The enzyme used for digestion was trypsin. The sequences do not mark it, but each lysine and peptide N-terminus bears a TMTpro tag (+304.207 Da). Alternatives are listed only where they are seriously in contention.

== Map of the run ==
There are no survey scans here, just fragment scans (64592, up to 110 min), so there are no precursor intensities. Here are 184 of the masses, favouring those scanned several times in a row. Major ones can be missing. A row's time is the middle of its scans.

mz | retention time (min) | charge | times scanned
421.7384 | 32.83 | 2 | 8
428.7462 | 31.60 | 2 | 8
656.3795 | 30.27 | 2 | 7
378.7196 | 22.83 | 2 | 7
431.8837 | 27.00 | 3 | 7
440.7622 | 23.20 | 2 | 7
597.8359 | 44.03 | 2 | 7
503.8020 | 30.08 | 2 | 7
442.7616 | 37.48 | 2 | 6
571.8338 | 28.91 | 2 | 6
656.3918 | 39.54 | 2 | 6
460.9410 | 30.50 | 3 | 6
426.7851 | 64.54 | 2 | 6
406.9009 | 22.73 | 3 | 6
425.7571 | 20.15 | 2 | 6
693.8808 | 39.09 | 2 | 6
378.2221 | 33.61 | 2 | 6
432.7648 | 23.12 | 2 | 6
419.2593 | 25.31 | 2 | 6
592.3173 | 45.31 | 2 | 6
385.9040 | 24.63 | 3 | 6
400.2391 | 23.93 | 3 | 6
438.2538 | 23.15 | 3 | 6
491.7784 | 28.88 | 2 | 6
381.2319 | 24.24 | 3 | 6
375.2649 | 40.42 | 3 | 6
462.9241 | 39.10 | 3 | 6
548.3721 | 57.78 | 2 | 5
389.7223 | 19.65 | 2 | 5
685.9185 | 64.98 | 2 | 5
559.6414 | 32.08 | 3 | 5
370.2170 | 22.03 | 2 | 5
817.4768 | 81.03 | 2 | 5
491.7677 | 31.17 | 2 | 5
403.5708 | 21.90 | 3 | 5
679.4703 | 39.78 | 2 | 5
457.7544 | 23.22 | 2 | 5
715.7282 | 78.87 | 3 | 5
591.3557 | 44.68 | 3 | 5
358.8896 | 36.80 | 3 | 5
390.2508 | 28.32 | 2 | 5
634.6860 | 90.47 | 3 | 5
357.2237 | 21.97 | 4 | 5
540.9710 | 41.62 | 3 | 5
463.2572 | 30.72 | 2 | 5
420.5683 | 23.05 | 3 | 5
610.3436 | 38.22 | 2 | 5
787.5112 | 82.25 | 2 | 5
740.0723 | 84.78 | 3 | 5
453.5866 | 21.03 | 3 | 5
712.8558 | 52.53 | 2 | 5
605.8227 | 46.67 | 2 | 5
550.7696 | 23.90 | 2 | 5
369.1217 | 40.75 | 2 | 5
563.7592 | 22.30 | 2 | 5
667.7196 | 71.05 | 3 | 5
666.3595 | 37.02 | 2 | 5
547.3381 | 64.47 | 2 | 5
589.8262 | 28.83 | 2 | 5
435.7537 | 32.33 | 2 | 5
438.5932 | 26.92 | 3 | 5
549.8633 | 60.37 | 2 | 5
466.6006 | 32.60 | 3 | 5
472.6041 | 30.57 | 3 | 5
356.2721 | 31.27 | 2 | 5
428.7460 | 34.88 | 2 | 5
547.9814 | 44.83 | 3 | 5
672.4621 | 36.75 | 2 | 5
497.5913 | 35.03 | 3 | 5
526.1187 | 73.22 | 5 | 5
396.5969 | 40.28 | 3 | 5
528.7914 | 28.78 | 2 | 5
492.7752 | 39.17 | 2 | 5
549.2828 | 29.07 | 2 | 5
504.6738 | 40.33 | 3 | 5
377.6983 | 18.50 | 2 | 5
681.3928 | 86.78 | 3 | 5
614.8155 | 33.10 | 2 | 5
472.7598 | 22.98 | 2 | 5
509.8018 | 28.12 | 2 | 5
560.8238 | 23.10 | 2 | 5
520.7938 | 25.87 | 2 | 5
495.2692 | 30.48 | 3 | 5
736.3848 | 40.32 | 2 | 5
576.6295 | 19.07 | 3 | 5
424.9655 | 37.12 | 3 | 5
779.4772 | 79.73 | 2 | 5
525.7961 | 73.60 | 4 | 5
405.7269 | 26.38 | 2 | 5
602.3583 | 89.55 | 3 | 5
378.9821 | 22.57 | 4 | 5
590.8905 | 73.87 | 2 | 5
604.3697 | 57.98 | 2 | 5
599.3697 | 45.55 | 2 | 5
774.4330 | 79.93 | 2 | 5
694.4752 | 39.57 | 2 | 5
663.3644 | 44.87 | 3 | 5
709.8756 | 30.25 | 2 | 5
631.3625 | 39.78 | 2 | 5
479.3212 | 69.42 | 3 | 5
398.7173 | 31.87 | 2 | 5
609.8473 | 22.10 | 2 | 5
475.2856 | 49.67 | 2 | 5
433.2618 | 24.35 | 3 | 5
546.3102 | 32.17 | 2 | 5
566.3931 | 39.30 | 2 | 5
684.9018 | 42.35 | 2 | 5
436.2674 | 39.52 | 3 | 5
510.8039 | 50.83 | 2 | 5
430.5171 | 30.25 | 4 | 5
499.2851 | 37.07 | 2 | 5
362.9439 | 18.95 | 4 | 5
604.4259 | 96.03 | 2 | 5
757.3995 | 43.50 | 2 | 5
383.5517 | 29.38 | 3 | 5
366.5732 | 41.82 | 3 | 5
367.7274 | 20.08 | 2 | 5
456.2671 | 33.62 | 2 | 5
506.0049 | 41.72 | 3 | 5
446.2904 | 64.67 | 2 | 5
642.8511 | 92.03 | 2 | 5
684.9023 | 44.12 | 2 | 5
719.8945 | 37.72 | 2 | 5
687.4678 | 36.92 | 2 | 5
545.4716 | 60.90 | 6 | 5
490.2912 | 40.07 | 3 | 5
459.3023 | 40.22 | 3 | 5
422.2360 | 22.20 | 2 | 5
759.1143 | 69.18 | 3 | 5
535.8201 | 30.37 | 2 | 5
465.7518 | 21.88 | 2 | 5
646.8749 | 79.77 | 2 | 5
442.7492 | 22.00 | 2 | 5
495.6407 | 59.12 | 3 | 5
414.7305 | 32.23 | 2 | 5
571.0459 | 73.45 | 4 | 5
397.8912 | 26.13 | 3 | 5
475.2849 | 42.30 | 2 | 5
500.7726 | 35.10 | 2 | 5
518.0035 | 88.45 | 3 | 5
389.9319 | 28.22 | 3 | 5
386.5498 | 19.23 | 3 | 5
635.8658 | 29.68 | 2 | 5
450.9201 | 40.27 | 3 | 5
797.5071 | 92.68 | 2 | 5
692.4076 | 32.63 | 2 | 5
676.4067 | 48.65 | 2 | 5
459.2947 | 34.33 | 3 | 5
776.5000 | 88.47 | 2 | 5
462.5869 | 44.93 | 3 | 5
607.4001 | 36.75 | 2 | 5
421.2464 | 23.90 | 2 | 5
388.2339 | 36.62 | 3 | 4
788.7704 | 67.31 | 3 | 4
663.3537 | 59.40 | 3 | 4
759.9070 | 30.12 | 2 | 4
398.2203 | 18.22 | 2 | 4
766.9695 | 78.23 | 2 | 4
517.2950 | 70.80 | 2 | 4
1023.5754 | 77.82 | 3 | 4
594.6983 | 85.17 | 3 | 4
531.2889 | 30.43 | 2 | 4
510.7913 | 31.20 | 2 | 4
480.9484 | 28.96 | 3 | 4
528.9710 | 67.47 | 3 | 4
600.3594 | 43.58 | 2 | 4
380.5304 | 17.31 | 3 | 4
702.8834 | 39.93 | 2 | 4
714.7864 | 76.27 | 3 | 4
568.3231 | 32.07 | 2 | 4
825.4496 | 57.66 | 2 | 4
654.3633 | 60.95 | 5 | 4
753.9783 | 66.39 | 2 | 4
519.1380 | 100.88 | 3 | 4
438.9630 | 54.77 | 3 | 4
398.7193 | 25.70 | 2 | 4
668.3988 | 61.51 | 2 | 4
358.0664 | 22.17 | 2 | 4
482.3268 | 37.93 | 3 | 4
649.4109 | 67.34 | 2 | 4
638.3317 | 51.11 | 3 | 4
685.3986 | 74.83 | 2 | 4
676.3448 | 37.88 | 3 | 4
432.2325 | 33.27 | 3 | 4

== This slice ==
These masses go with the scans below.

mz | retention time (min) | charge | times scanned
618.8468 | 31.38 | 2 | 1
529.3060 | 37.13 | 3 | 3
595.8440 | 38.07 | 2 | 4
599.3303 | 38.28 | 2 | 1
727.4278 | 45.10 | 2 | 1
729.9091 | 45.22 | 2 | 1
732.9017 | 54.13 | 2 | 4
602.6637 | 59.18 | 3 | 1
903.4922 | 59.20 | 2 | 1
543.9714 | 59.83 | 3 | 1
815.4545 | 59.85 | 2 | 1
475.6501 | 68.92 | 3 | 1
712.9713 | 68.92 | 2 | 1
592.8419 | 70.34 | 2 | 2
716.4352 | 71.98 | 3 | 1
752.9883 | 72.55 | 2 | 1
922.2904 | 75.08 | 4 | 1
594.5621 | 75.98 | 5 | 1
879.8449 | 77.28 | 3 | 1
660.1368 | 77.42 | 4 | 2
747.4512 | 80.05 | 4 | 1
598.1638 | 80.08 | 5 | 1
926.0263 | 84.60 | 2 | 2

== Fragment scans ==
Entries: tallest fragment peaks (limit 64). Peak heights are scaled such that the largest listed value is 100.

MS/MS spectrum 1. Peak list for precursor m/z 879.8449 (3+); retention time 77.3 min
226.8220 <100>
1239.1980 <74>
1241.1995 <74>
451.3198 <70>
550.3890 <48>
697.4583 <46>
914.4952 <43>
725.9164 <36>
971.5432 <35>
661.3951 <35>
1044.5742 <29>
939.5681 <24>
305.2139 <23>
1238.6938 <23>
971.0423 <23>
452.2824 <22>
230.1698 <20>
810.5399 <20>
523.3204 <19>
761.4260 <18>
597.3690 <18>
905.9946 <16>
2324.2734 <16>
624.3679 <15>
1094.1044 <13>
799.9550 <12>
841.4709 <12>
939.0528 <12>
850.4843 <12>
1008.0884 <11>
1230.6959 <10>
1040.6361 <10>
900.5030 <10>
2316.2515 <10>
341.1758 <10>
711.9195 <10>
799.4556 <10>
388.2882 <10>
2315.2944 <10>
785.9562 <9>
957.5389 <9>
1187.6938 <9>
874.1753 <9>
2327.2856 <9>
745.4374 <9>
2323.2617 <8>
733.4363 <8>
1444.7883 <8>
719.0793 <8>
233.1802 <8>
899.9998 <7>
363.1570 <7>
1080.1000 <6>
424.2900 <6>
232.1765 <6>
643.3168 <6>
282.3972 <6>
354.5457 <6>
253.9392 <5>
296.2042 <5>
Putative IDs:
1. FATHKQEFTELFVK | 99%
Interpreted peaks:
451.32	y1
550.39	y2
697.46	y3
810.54	y4
1040.64	y6
1187.69	y7
1444.79	y9
939.05	y10^2+
452.28	b1
523.32	b2
624.37	b3
761.43	b4
597.37	b5^2+
661.40	b6^2+
725.92	b7^2+
799.46	b8^2+
914.50	b10^2+
971.04	b11^2+
1044.57	b12^2+
1094.10	b13^2+
841.47	b9-17^2+
905.99	b10-17^2+
424.29	a1
733.44	a4
874.18	precursor-17^3+
305.21	intact tag
799.96	b8^2+ M+1
971.54	b11^2+ M+1

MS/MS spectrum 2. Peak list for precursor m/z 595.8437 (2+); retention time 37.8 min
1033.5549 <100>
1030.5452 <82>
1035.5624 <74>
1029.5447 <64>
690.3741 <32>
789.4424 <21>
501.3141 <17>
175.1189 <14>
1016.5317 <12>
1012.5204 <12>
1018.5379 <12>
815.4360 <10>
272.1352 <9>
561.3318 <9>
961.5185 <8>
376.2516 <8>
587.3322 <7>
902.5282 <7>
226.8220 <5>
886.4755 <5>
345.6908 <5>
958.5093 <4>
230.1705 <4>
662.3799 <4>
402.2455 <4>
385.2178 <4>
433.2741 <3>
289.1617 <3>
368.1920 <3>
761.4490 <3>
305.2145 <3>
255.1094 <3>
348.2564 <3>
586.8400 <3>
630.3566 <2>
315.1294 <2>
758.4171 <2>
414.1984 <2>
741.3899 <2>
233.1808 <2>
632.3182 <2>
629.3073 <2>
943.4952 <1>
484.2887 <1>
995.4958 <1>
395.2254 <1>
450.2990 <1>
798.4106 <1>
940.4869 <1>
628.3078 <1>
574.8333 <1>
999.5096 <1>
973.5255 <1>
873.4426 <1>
Putative IDs:
1. AGQEVLNR | 99%
Interpreted peaks:
175.12	y1
289.16	y2
402.25	y3
501.31	y4
630.36	y5
758.42	y6
815.44	y7
376.25	b1
433.27	b2
561.33	b3
690.37	b4
789.44	b5
902.53	b6
272.14	y2-17
385.22	y3-17
484.29	y4-17
741.39	y6-17
798.41	y7-17
348.26	a1
662.38	a4
761.45	a5
586.84	precursor-18^2+
587.33	precursor-17^2+
315.13	internal GQE
414.20	internal GQEV
305.21	intact tag

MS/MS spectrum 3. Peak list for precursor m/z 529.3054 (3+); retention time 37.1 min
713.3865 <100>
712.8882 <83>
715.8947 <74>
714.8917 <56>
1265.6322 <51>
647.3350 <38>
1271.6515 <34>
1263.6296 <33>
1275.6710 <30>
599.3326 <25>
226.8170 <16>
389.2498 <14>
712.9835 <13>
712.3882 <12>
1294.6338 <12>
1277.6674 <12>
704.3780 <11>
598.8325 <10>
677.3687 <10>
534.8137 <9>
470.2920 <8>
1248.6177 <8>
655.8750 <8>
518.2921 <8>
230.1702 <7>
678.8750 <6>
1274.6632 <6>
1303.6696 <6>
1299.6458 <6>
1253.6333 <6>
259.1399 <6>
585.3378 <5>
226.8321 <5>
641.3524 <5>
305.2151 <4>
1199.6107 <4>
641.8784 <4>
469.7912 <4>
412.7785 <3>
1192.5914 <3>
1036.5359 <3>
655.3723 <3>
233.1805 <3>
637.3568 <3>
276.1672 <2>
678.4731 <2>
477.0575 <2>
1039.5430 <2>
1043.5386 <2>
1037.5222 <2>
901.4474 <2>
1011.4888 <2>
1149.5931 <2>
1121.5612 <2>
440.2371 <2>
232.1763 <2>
Putative IDs:
1. SKDEELTR | 99%
Interpreted peaks:
276.17	y2
389.25	y3
518.29	y4
647.34	y5
412.78	b2^2+
470.29	b3^2+
534.81	b4^2+
599.33	b5^2+
655.88	b6^2+
259.14	y2-17
305.22	intact tag

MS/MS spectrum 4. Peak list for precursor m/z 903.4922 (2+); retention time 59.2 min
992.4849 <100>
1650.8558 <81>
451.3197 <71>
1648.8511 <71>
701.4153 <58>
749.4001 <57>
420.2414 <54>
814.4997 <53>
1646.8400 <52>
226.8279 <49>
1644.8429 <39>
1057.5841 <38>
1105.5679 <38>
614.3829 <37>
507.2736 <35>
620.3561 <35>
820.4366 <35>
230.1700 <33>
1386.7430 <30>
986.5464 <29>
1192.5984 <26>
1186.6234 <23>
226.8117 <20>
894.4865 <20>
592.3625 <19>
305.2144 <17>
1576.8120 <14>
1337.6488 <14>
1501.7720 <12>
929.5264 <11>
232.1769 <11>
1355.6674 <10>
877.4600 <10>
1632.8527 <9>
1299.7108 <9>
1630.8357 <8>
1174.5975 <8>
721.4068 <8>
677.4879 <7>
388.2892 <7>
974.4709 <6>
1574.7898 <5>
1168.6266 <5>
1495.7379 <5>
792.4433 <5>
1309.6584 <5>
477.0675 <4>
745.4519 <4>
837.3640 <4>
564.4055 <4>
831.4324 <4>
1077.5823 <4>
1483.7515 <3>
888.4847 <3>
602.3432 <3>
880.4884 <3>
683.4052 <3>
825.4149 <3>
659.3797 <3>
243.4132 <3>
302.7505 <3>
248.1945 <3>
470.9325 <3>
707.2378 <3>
Putative IDs:
1. DSIEAGDISYK | 99%
Interpreted peaks:
451.32	y1
614.38	y2
701.42	y3
814.50	y4
929.53	y5
986.55	y6
1057.58	y7
1186.62	y8
1299.71	y9
1386.74	y10
420.24	b1
507.27	b2
620.36	b3
749.40	b4
820.44	b5
877.46	b6
992.48	b7
1105.57	b8
1192.60	b9
1355.67	b10
683.41	y3-18
1168.63	y8-18
602.34	b3-18
974.47	b7-18
1174.60	b9-18
1337.65	b10-18
592.36	a3
721.41	a4
792.44	a5
894.49	precursor-18^2+
305.21	intact tag

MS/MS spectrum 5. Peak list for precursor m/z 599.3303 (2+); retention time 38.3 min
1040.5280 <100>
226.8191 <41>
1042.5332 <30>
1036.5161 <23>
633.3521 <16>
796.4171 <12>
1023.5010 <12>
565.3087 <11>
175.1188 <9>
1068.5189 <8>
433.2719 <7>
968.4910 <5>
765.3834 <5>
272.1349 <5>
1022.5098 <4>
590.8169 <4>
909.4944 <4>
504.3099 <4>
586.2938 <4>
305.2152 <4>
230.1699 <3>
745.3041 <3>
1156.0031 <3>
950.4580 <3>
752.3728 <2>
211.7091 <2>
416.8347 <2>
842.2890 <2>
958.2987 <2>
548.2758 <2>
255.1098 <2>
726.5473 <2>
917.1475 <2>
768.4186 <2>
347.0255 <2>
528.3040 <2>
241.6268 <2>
Putative IDs:
1. QAEYLNR | 99%
Interpreted peaks:
175.12	y1
565.31	y4
765.38	y6
433.27	b1
504.31	b2
633.35	b3
796.42	b4
909.49	b5
272.13	y2-17
768.42	a4
590.82	precursor-17^2+
305.22	intact tag

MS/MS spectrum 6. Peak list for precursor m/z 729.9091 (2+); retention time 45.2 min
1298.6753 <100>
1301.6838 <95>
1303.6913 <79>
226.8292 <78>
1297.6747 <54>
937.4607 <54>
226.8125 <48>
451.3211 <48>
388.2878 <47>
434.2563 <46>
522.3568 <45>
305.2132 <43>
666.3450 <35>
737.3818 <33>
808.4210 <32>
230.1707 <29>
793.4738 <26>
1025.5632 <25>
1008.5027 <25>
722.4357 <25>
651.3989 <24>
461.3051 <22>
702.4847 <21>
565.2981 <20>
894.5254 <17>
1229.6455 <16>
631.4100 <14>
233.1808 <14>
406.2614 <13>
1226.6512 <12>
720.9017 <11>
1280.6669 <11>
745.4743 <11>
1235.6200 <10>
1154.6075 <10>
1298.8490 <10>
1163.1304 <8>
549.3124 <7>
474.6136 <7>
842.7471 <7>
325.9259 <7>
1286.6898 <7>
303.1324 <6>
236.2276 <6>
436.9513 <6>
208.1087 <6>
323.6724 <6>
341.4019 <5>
Putative IDs:
1. DM[+15.9949]VAAEAK | 40%
2. DM[+15.9949]AVAEAK | 35%
3. another sequence or form | 25%
Interpreted peaks, taking the likeliest candidate:
451.32	y1
522.36	y2
651.40	y3
722.44	y4
793.47	y5
666.35	b3
737.38	b4
808.42	b5
937.46	b6
1008.50	b7
720.90	precursor-18^2+
305.21	intact tag

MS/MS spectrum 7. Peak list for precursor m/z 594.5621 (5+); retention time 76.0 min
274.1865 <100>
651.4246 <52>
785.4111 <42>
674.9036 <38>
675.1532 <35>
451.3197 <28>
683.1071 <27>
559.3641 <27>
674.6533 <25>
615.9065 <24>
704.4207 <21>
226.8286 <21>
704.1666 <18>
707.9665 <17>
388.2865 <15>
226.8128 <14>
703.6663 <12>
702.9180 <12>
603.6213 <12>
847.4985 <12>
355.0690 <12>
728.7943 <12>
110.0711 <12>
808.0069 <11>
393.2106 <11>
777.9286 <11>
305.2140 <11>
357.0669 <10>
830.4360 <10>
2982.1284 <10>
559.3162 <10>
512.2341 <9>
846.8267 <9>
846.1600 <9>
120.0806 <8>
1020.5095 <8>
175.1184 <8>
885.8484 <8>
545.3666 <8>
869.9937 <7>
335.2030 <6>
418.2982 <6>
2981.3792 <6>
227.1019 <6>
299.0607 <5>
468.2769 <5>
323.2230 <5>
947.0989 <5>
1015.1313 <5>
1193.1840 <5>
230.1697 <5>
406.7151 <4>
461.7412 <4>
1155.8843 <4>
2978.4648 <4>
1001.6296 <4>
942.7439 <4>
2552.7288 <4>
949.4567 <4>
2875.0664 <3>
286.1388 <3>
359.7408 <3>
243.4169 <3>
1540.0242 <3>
Putative IDs:
1. LKD[-18.0106]GLLAIAEKHPEIGDVR | 85%
2. another sequence or form | 15%
Interpreted peaks:
175.12	y1
274.19	y2
559.32	y5
785.41	y7
393.21	y7^2+
461.74	y8^2+
777.93	y11^2+
869.99	y13^2+
418.30	b1
559.36	b5^2+
615.91	b6^2+
651.42	b7^2+
707.97	b8^2+
808.01	b10^2+
683.11	b11^3+
728.79	b12^3+
227.10	internal PE
286.14	internal IGD
512.23	internal PEIGD
110.07	immonium H
305.21	intact tag

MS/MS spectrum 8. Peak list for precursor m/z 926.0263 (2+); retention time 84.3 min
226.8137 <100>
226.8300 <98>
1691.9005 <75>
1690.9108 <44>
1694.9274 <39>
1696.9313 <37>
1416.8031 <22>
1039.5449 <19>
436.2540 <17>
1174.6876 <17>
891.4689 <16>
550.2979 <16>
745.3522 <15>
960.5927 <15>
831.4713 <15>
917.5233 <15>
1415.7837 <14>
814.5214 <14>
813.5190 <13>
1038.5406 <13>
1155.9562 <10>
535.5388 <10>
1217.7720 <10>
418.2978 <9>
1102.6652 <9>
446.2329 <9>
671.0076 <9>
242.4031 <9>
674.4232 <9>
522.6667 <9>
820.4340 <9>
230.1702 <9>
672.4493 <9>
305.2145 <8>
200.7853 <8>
Putative IDs:
1. MNQAAAFPLIITTR | 90%
Interpreted peaks:
813.52	y7
960.59	y8
1102.67	y10
1415.78	y13
436.25	b1
550.30	b2
820.43	b5
891.47	b6
1038.54	b7
917.52	precursor-17^2+
305.21	intact tag
814.52	y7 M+1

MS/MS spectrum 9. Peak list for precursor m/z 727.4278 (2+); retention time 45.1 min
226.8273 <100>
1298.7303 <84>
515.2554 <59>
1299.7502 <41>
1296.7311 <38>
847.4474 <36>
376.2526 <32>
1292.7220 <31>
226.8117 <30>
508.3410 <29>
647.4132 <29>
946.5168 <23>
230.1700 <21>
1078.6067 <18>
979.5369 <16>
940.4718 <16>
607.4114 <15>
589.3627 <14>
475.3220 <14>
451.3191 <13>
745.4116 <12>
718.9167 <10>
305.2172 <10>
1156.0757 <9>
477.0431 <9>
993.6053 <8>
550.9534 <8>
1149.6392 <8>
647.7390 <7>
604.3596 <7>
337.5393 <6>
Putative IDs:
1. AVNEEVGK | 99%
Interpreted peaks:
451.32	y1
508.34	y2
607.41	y3
979.54	y6
1078.61	y7
376.25	b1
475.32	b2
589.36	b3
847.45	b5
946.52	b6
718.92	precursor-17^2+
305.22	intact tag

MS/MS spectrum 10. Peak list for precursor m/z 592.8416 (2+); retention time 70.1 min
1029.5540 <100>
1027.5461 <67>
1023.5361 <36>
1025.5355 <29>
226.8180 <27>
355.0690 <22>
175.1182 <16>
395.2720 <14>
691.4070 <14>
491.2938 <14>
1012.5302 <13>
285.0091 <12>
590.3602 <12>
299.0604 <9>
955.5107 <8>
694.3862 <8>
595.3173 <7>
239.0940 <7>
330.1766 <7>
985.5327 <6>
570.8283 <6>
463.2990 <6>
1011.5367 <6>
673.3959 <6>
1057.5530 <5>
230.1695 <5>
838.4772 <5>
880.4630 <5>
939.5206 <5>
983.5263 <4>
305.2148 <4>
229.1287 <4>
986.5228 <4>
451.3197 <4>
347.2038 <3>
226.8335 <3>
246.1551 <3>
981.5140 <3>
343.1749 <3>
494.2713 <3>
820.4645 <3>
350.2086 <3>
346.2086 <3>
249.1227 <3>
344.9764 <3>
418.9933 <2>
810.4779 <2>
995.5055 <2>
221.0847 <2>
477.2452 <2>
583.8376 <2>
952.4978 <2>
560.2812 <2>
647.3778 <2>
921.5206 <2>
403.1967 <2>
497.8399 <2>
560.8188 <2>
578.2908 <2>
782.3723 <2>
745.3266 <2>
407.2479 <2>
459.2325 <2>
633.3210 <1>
Putative IDs:
1. WVTFTAR | 99%
Interpreted peaks:
175.12	y1
246.16	y2
347.20	y3
494.27	y4
595.32	y5
694.39	y6
491.29	b1
590.36	b2
691.41	b3
838.48	b4
939.52	b5
229.13	y2-17
330.18	y3-17
477.25	y4-17
578.29	y5-17
673.40	b3-18
820.46	b4-18
921.52	b5-18
463.30	a1
810.48	a4
583.84	precursor-18^2+
305.21	intact tag

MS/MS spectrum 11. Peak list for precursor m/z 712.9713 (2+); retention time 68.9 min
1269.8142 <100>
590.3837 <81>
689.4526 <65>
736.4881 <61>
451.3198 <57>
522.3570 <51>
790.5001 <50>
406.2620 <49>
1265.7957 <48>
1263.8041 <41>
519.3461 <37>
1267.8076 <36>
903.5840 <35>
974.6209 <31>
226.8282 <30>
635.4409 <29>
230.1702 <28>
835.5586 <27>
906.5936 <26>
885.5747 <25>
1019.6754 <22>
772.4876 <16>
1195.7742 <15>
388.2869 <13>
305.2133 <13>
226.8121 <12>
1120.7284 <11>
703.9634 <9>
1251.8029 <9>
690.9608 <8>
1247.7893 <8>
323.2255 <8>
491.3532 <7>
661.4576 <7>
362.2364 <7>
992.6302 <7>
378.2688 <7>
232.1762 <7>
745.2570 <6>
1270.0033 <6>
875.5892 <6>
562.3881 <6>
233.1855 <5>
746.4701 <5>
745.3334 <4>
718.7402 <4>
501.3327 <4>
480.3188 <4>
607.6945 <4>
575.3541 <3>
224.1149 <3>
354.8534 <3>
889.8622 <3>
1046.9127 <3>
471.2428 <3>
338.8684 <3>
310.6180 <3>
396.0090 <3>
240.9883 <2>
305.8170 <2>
Putative IDs:
1. TLAVTLAK | 99%
Interpreted peaks:
451.32	y1
522.36	y2
635.44	y3
736.49	y4
835.56	y5
906.59	y6
1019.68	y7
406.26	b1
519.35	b2
590.38	b3
689.45	b4
790.50	b5
903.58	b6
974.62	b7
501.33	b2-18
772.49	b5-18
885.57	b6-18
378.27	a1
491.35	a2
562.39	a3
661.46	a4
875.59	a6
703.96	precursor-18^2+
305.21	intact tag

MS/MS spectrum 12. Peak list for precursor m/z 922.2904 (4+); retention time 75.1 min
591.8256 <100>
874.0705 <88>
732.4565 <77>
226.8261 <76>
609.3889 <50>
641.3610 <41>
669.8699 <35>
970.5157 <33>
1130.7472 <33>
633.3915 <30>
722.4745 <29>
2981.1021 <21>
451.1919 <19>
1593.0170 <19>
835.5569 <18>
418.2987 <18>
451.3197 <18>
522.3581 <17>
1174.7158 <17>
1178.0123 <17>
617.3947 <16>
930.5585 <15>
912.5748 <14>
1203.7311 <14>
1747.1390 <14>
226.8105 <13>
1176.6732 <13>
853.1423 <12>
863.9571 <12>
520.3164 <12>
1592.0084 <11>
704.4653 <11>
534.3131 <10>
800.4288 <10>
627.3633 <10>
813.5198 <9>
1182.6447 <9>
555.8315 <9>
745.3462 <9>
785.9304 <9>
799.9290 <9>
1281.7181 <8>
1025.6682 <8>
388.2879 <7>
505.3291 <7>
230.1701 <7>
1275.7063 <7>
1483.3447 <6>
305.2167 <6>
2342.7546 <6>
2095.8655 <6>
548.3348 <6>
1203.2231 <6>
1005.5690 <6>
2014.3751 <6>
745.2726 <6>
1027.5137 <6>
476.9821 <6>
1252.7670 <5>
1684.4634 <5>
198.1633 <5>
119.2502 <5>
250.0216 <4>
Putative IDs:
1. ISQVPTHDVGPYQNVPSKPVVILSAK | 99%
Interpreted peaks:
451.32	y1
522.36	y2
609.39	y3
722.47	y4
835.56	y5
1130.75	y8
1747.14	y11
874.07	y11^2+
1174.72	y16^2+
1203.22	y17^2+
1252.77	y18^2+
418.30	b1
505.33	b2
633.39	b3
732.46	b4
930.56	b6
534.31	b7^2+
1182.64	b8
591.83	b8^2+
1281.72	b9
641.36	b9^2+
669.87	b10^2+
799.93	b12^2+
863.96	b13^2+
970.52	b15^2+
704.47	y4-18
451.19	internal PTHD
617.39	internal PSK
813.52	internal PSKPV
305.22	intact tag
800.43	b12^2+ M+1
1203.73	y17^2+ M+1

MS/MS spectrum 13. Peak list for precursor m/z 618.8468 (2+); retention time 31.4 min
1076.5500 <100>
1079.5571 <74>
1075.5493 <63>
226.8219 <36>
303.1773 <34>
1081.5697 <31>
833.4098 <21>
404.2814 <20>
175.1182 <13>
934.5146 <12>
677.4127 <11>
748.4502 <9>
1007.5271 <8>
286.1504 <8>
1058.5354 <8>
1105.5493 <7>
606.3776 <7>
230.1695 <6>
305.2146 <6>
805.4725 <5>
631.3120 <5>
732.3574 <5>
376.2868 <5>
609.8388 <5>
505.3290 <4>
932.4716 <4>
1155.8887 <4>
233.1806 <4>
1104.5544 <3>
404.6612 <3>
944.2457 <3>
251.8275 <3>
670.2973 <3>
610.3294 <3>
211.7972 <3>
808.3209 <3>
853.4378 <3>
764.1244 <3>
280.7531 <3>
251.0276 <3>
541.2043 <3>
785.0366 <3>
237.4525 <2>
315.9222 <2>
Putative IDs:
1. VTTAAGEQR | 99%
Interpreted peaks:
175.12	y1
303.18	y2
631.31	y6
732.36	y7
833.41	y8
404.28	b1
505.33	b2
606.38	b3
677.41	b4
748.45	b5
805.47	b6
934.51	b7
286.15	y2-17
376.29	a1
609.84	precursor-18^2+
610.33	precursor-17^2+
305.21	intact tag

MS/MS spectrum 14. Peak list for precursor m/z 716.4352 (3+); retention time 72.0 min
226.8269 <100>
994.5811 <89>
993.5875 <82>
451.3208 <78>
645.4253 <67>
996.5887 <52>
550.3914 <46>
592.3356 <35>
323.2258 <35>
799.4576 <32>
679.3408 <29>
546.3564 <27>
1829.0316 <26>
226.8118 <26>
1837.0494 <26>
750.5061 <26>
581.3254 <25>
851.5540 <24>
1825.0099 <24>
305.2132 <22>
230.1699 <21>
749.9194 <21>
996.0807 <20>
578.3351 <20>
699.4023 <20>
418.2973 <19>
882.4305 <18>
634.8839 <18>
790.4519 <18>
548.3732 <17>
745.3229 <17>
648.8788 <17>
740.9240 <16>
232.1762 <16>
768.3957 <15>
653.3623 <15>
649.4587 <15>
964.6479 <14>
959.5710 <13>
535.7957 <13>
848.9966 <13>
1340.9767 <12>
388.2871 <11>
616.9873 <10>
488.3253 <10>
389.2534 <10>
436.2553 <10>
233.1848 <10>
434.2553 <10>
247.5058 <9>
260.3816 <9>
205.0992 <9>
Putative IDs:
1. ELELIRTHTTVVK | 50%
2. another sequence or form | 50%
Interpreted peaks:
451.32	y1
550.39	y2
649.46	y3
750.51	y4
851.55	y5
434.26	b1
648.88	b8^2+
699.40	b9^2+
749.92	b10^2+
799.46	b11^2+
849.00	b12^2+
740.92	b10-18^2+
790.45	b11-18^2+
305.21	intact tag

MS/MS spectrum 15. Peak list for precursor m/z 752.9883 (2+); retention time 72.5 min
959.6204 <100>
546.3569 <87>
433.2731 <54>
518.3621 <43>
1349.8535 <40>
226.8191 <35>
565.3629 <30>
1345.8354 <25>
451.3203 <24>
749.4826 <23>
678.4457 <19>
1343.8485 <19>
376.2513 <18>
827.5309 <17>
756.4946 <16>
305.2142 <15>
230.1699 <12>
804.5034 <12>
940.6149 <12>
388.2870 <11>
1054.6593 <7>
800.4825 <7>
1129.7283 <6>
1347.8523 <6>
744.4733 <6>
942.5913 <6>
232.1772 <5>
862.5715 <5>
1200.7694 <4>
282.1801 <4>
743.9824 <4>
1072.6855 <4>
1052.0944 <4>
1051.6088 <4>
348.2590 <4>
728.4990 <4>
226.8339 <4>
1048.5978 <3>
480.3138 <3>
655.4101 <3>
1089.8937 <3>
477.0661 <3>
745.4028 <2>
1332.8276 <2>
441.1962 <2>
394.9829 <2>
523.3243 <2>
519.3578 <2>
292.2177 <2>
Putative IDs:
1. AGIPLALNK | 99%
Interpreted peaks:
451.32	y1
565.36	y2
678.45	y3
749.48	y4
862.57	y5
959.62	y6
480.31	y6^2+
1129.73	y8
376.25	b1
433.27	b2
546.36	b3
756.49	b5
827.53	b6
940.61	b7
1054.66	b8
942.59	y6-17
348.26	a1
518.36	a3
728.50	a5
743.98	precursor-18^2+
744.47	precursor-17^2+
282.18	internal PLA
305.21	intact tag

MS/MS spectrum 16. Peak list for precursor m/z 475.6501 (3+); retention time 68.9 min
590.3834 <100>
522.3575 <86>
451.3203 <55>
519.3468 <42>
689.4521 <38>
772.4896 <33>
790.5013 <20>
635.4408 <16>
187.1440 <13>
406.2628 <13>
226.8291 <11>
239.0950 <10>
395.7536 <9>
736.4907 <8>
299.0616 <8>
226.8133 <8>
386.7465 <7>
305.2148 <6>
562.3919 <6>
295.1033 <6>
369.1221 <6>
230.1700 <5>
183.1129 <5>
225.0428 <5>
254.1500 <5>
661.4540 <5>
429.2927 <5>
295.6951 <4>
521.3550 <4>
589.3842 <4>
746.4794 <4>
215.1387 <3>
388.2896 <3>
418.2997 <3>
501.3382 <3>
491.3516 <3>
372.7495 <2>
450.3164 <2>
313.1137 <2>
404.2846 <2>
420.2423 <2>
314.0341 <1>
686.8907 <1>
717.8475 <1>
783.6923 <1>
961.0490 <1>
Same neutral mass as scan 11, in a different charge state and at about the same time. The peaks in common include scan 11's b2, b3, b4, b5, y1, y2, y3 and y4.
Putative IDs:
1. TLAVTLAK | 99%
Interpreted peaks:
451.32	y1
522.36	y2
635.44	y3
736.49	y4
406.26	b1
519.35	b2
590.38	b3
689.45	b4
790.50	b5
501.34	b2-18
772.49	b5-18
491.35	a2
562.39	a3
661.45	a4
187.14	internal TL-28
215.14	internal TL
305.21	intact tag

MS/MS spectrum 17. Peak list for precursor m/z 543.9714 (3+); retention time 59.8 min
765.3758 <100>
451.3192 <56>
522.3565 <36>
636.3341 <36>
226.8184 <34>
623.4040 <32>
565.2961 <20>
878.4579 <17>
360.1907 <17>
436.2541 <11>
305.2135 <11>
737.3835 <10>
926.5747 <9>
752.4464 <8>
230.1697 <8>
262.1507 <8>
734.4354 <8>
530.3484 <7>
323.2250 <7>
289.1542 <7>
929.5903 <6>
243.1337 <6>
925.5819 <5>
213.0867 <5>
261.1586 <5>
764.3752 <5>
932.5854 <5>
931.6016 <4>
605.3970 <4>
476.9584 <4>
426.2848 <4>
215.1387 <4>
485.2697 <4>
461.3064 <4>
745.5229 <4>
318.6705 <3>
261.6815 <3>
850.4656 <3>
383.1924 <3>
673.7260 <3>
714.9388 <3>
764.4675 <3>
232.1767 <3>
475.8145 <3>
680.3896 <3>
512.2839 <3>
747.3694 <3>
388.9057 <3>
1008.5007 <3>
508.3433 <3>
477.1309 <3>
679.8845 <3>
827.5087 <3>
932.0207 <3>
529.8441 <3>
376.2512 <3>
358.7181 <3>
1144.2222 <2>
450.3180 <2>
Putative IDs:
1. MEAELETAK | 99%
Interpreted peaks:
451.32	y1
522.36	y2
261.68	y2^2+
623.40	y3
752.45	y4
436.25	b1
565.30	b2
636.33	b3
765.38	b4
878.46	b5
605.40	y3-18
734.44	y4-18
747.37	b4-18
737.38	a4
850.47	a5
215.14	internal EL-28
243.13	internal EL
305.21	intact tag

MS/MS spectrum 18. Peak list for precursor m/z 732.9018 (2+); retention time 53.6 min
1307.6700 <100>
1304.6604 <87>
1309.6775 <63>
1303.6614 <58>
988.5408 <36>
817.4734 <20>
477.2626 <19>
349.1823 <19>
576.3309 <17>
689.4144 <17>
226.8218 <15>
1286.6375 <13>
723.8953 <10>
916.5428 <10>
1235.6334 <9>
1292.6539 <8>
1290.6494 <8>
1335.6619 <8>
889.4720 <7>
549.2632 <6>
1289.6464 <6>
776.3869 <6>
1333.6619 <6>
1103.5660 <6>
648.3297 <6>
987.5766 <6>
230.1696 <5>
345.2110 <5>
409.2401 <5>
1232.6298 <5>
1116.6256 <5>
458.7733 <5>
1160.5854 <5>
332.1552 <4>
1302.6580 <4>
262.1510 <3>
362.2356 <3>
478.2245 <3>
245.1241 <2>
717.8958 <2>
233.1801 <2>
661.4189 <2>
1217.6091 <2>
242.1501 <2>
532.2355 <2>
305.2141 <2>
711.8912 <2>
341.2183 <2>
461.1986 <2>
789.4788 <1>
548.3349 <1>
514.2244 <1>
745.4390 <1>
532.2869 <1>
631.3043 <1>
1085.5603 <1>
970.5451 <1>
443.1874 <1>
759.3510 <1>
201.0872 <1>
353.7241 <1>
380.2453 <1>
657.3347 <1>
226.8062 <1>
Putative IDs:
1. GDVIQVAESSR | 99%
Interpreted peaks:
262.15	y2
349.18	y3
478.22	y4
549.26	y5
648.33	y6
776.39	y7
889.47	y8
988.54	y9
1103.57	y10
362.24	b1
477.26	b2
576.33	b3
689.41	b4
817.47	b5
916.54	b6
987.58	b7
1116.63	b8
245.12	y2-17
332.16	y3-17
461.20	y4-17
532.24	y5-17
631.30	y6-17
1085.56	y10-18
970.55	b7-17
548.33	a3
661.42	a4
789.48	a5
723.90	precursor-18^2+
341.22	internal VIQ
305.21	intact tag

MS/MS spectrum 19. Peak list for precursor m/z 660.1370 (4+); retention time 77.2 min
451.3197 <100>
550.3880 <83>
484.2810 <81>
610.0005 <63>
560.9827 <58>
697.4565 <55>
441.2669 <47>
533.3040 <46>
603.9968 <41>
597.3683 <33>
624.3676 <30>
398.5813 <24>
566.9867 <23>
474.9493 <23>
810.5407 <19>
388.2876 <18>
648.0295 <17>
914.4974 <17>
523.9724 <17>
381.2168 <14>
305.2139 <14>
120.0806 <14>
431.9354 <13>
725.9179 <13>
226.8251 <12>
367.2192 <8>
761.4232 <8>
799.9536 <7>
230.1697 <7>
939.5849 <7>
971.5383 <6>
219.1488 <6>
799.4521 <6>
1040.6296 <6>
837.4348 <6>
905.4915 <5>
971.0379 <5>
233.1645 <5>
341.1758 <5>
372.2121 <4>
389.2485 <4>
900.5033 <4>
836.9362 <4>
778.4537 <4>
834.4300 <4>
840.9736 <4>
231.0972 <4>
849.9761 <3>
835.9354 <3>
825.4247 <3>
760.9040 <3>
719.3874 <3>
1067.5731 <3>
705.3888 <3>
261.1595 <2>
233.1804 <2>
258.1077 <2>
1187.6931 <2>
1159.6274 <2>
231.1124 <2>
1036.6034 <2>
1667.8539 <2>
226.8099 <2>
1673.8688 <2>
Same neutral mass as scan 1, in a different charge state and at about the same time. Shared peaks include scan 1's b10^2+, b11^2+, y1, y2, y3, y4, y6 and y7.
Putative IDs:
1. FATHKQEFTELFVK | 99%
Interpreted peaks:
451.32	y1
550.39	y2
697.46	y3
810.54	y4
939.58	y5
1040.63	y6
1187.69	y7
624.37	b3
761.42	b4
381.22	b4^2+
597.37	b5^2+
398.58	b5^3+
441.27	b6^3+
725.92	b7^2+
484.28	b7^3+
799.45	b8^2+
533.30	b8^3+
849.98	b9^2+
566.99	b9^3+
914.50	b10^2+
610.00	b10^3+
971.04	b11^2+
372.21	b4-18^2+
840.97	b9-18^2+
905.49	b10-18^2+
231.10	internal TE
233.16	internal LF-28
258.11	internal QE
261.16	internal LF
120.08	immonium F
305.21	intact tag
799.95	b8^2+ M+1
971.54	b11^2+ M+1

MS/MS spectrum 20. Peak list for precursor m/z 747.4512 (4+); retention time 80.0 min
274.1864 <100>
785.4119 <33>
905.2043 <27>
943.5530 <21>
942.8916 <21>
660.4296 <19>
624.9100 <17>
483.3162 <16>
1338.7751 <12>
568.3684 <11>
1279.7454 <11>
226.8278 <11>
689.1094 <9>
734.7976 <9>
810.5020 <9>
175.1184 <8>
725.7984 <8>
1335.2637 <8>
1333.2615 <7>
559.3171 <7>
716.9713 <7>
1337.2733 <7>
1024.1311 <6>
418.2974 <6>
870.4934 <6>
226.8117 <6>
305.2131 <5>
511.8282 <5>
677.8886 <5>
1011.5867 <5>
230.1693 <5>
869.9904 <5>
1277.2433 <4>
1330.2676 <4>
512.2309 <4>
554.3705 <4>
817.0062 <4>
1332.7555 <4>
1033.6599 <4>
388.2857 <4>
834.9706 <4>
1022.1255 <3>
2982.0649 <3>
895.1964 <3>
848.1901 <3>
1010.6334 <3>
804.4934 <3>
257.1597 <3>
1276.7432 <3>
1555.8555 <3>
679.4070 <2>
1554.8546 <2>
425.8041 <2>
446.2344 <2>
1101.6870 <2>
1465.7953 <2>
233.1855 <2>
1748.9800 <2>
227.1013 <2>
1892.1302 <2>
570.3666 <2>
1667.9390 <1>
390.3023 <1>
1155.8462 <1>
Compared with scan 7, this peptide measures about 18.00 Da heavier. The peaks in common include scan 7's b1, y1, y2, y5, y7 and y13^2+. Moved by the same mass, divided by the ion's charge: that scan's b5^2+ to 568.37, b6^2+ to 624.91, b7^2+ to 660.43, b8^2+ to 716.97, b10^2+ to 817.01.
Putative IDs:
1. LKDGLLAIAEKHPEIGDVR | 99%
Interpreted peaks:
175.12	y1
274.19	y2
446.23	y4
559.32	y5
785.41	y7
677.89	y9^2+
1554.85	y11
1667.94	y12
869.99	y13^2+
1011.59	y16^2+
418.30	b1
425.80	b2^2+
483.32	b3^2+
511.83	b4^2+
568.37	b5^2+
624.91	b6^2+
660.43	b7^2+
716.97	b8^2+
817.01	b10^2+
689.11	b11^3+
1101.69	b12^2+
734.80	b12^3+
905.20	b17^3+
257.16	y2-17
1465.80	y10-18
1276.74	y18-17^2+
390.30	a1
227.10	internal PE
512.23	internal PEIGD
570.37	internal KH
305.21	intact tag
870.49	y13^2+ M+1
1277.24	y18-17^2+ M+1
1555.86	y11 M+1

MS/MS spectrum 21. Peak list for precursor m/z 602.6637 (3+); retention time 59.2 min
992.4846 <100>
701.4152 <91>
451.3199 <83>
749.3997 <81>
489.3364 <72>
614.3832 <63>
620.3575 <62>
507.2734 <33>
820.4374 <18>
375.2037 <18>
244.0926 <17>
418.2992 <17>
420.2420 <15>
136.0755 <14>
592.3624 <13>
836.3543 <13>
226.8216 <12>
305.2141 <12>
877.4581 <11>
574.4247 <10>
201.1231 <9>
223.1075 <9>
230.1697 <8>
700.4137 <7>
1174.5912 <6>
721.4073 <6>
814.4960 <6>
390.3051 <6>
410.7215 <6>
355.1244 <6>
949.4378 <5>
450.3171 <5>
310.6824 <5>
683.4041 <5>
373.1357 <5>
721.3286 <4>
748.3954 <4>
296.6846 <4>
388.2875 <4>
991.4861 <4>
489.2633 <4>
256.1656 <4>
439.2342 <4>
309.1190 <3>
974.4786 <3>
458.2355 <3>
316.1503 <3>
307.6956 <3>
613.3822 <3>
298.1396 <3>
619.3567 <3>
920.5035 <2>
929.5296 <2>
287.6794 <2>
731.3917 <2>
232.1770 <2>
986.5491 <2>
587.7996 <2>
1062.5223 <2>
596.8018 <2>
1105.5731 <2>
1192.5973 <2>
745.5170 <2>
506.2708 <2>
Same neutral mass as scan 4, at another charge and at about the same time. Recurring here: scan 4's b8, b9, y1, y2, y3, y4, y5 and y6.
Putative IDs:
1. DSIEAGDISYK | 99%
Interpreted peaks:
451.32	y1
614.38	y2
307.70	y2^2+
701.42	y3
814.50	y4
929.53	y5
986.55	y6
420.24	b1
507.27	b2
620.36	b3
749.40	b4
820.44	b5
877.46	b6
992.48	b7
1105.57	b8
1192.60	b9
683.40	y3-18
489.26	b2-18
731.39	b4-18
974.48	b7-18
1174.59	b9-18
592.36	a3
721.41	a4
201.12	internal SI
244.09	internal AGD
298.14	internal DIS-18
316.15	internal DIS
373.14	internal EAGD
136.08	immonium Y
305.21	intact tag

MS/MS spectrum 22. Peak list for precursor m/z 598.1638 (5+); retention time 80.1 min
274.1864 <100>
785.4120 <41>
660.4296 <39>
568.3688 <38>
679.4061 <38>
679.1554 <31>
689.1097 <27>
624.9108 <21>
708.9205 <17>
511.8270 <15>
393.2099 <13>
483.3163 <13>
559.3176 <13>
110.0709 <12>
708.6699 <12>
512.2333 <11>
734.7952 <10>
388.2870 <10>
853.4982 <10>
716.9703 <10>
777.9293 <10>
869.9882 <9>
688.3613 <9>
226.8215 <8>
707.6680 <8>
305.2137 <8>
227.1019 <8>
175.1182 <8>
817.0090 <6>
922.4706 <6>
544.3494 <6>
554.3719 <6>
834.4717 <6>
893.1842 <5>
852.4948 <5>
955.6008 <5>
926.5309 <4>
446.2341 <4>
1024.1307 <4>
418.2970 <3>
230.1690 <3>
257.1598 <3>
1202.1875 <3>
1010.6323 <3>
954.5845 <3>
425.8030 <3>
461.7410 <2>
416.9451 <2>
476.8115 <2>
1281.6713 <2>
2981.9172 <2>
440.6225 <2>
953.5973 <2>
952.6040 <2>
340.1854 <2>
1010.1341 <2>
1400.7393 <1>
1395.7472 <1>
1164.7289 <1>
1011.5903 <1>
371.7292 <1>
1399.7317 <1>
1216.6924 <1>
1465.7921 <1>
The same neutral mass as scan 20, in a different charge state and at about the same time. Shared peaks include scan 20's b12^3+, y1, y2, y4, y5, y7, y13^2+ and y16^2+.
Putative IDs:
1. LKDGLLAIAEKHPEIGDVR | 99%
Interpreted peaks:
175.12	y1
274.19	y2
446.23	y4
559.32	y5
688.36	y6
785.41	y7
393.21	y7^2+
922.47	y8
461.74	y8^2+
777.93	y11^2+
834.47	y12^2+
869.99	y13^2+
926.53	y14^2+
1011.59	y16^2+
418.30	b1
425.80	b2^2+
483.32	b3^2+
511.83	b4^2+
568.37	b5^2+
624.91	b6^2+
660.43	b7^2+
716.97	b8^2+
817.01	b10^2+
689.11	b11^3+
734.80	b12^3+
257.16	y2-17
1465.79	y10-18
227.10	internal PE
340.19	internal PEI
512.23	internal PEIGD
110.07	immonium H
305.21	intact tag

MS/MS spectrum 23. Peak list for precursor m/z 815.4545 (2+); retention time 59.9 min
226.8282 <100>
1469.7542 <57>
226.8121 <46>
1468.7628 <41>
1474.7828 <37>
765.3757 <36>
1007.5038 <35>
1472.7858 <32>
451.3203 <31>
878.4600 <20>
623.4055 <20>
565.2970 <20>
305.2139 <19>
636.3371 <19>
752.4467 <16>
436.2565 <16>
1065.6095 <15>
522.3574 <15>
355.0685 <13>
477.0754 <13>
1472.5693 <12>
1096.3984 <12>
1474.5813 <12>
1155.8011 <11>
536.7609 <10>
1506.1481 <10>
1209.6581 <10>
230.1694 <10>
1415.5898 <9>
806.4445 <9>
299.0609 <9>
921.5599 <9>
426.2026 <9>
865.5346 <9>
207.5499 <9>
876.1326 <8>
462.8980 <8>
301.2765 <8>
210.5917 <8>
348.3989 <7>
Same neutral mass as scan 17, at another charge and at about the same time. Recurring here: that scan's b2, b3, b4, b5, y1, y2, y3 and y4.
Putative IDs:
1. MEAELETAK | 99%
Interpreted peaks:
451.32	y1
522.36	y2
623.41	y3
752.45	y4
865.53	y5
1065.61	y7
436.26	b1
565.30	b2
636.34	b3
765.38	b4
878.46	b5
1007.50	b6
806.44	precursor-18^2+
305.21	intact tag

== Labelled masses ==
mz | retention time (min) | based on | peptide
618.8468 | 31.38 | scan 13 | VTTAAGEQR
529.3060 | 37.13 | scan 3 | SKDEELTR
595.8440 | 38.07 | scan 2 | AGQEVLNR
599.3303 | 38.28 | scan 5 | QAEYLNR
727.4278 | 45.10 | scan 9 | AVNEEVGK
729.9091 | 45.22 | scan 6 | DM[+15.9949]VAAEAK (only a guess)
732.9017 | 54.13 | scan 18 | GDVIQVAESSR
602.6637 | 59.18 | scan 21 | DSIEAGDISYK
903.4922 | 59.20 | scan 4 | DSIEAGDISYK
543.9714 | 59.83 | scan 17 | MEAELETAK
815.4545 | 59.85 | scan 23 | MEAELETAK
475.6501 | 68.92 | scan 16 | TLAVTLAK
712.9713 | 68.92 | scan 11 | TLAVTLAK
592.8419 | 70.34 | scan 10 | WVTFTAR
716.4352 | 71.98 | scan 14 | ELELIRTHTTVVK (uncertain)
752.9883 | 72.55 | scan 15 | AGIPLALNK
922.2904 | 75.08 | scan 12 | ISQVPTHDVGPYQNVPSKPVVILSAK
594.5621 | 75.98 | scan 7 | LKD[-18.0106]GLLAIAEKHPEIGDVR
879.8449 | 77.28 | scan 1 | FATHKQEFTELFVK
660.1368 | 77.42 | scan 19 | FATHKQEFTELFVK
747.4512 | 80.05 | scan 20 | LKDGLLAIAEKHPEIGDVR
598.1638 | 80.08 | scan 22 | LKDGLLAIAEKHPEIGDVR
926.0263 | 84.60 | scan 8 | MNQAAAFPLIITTR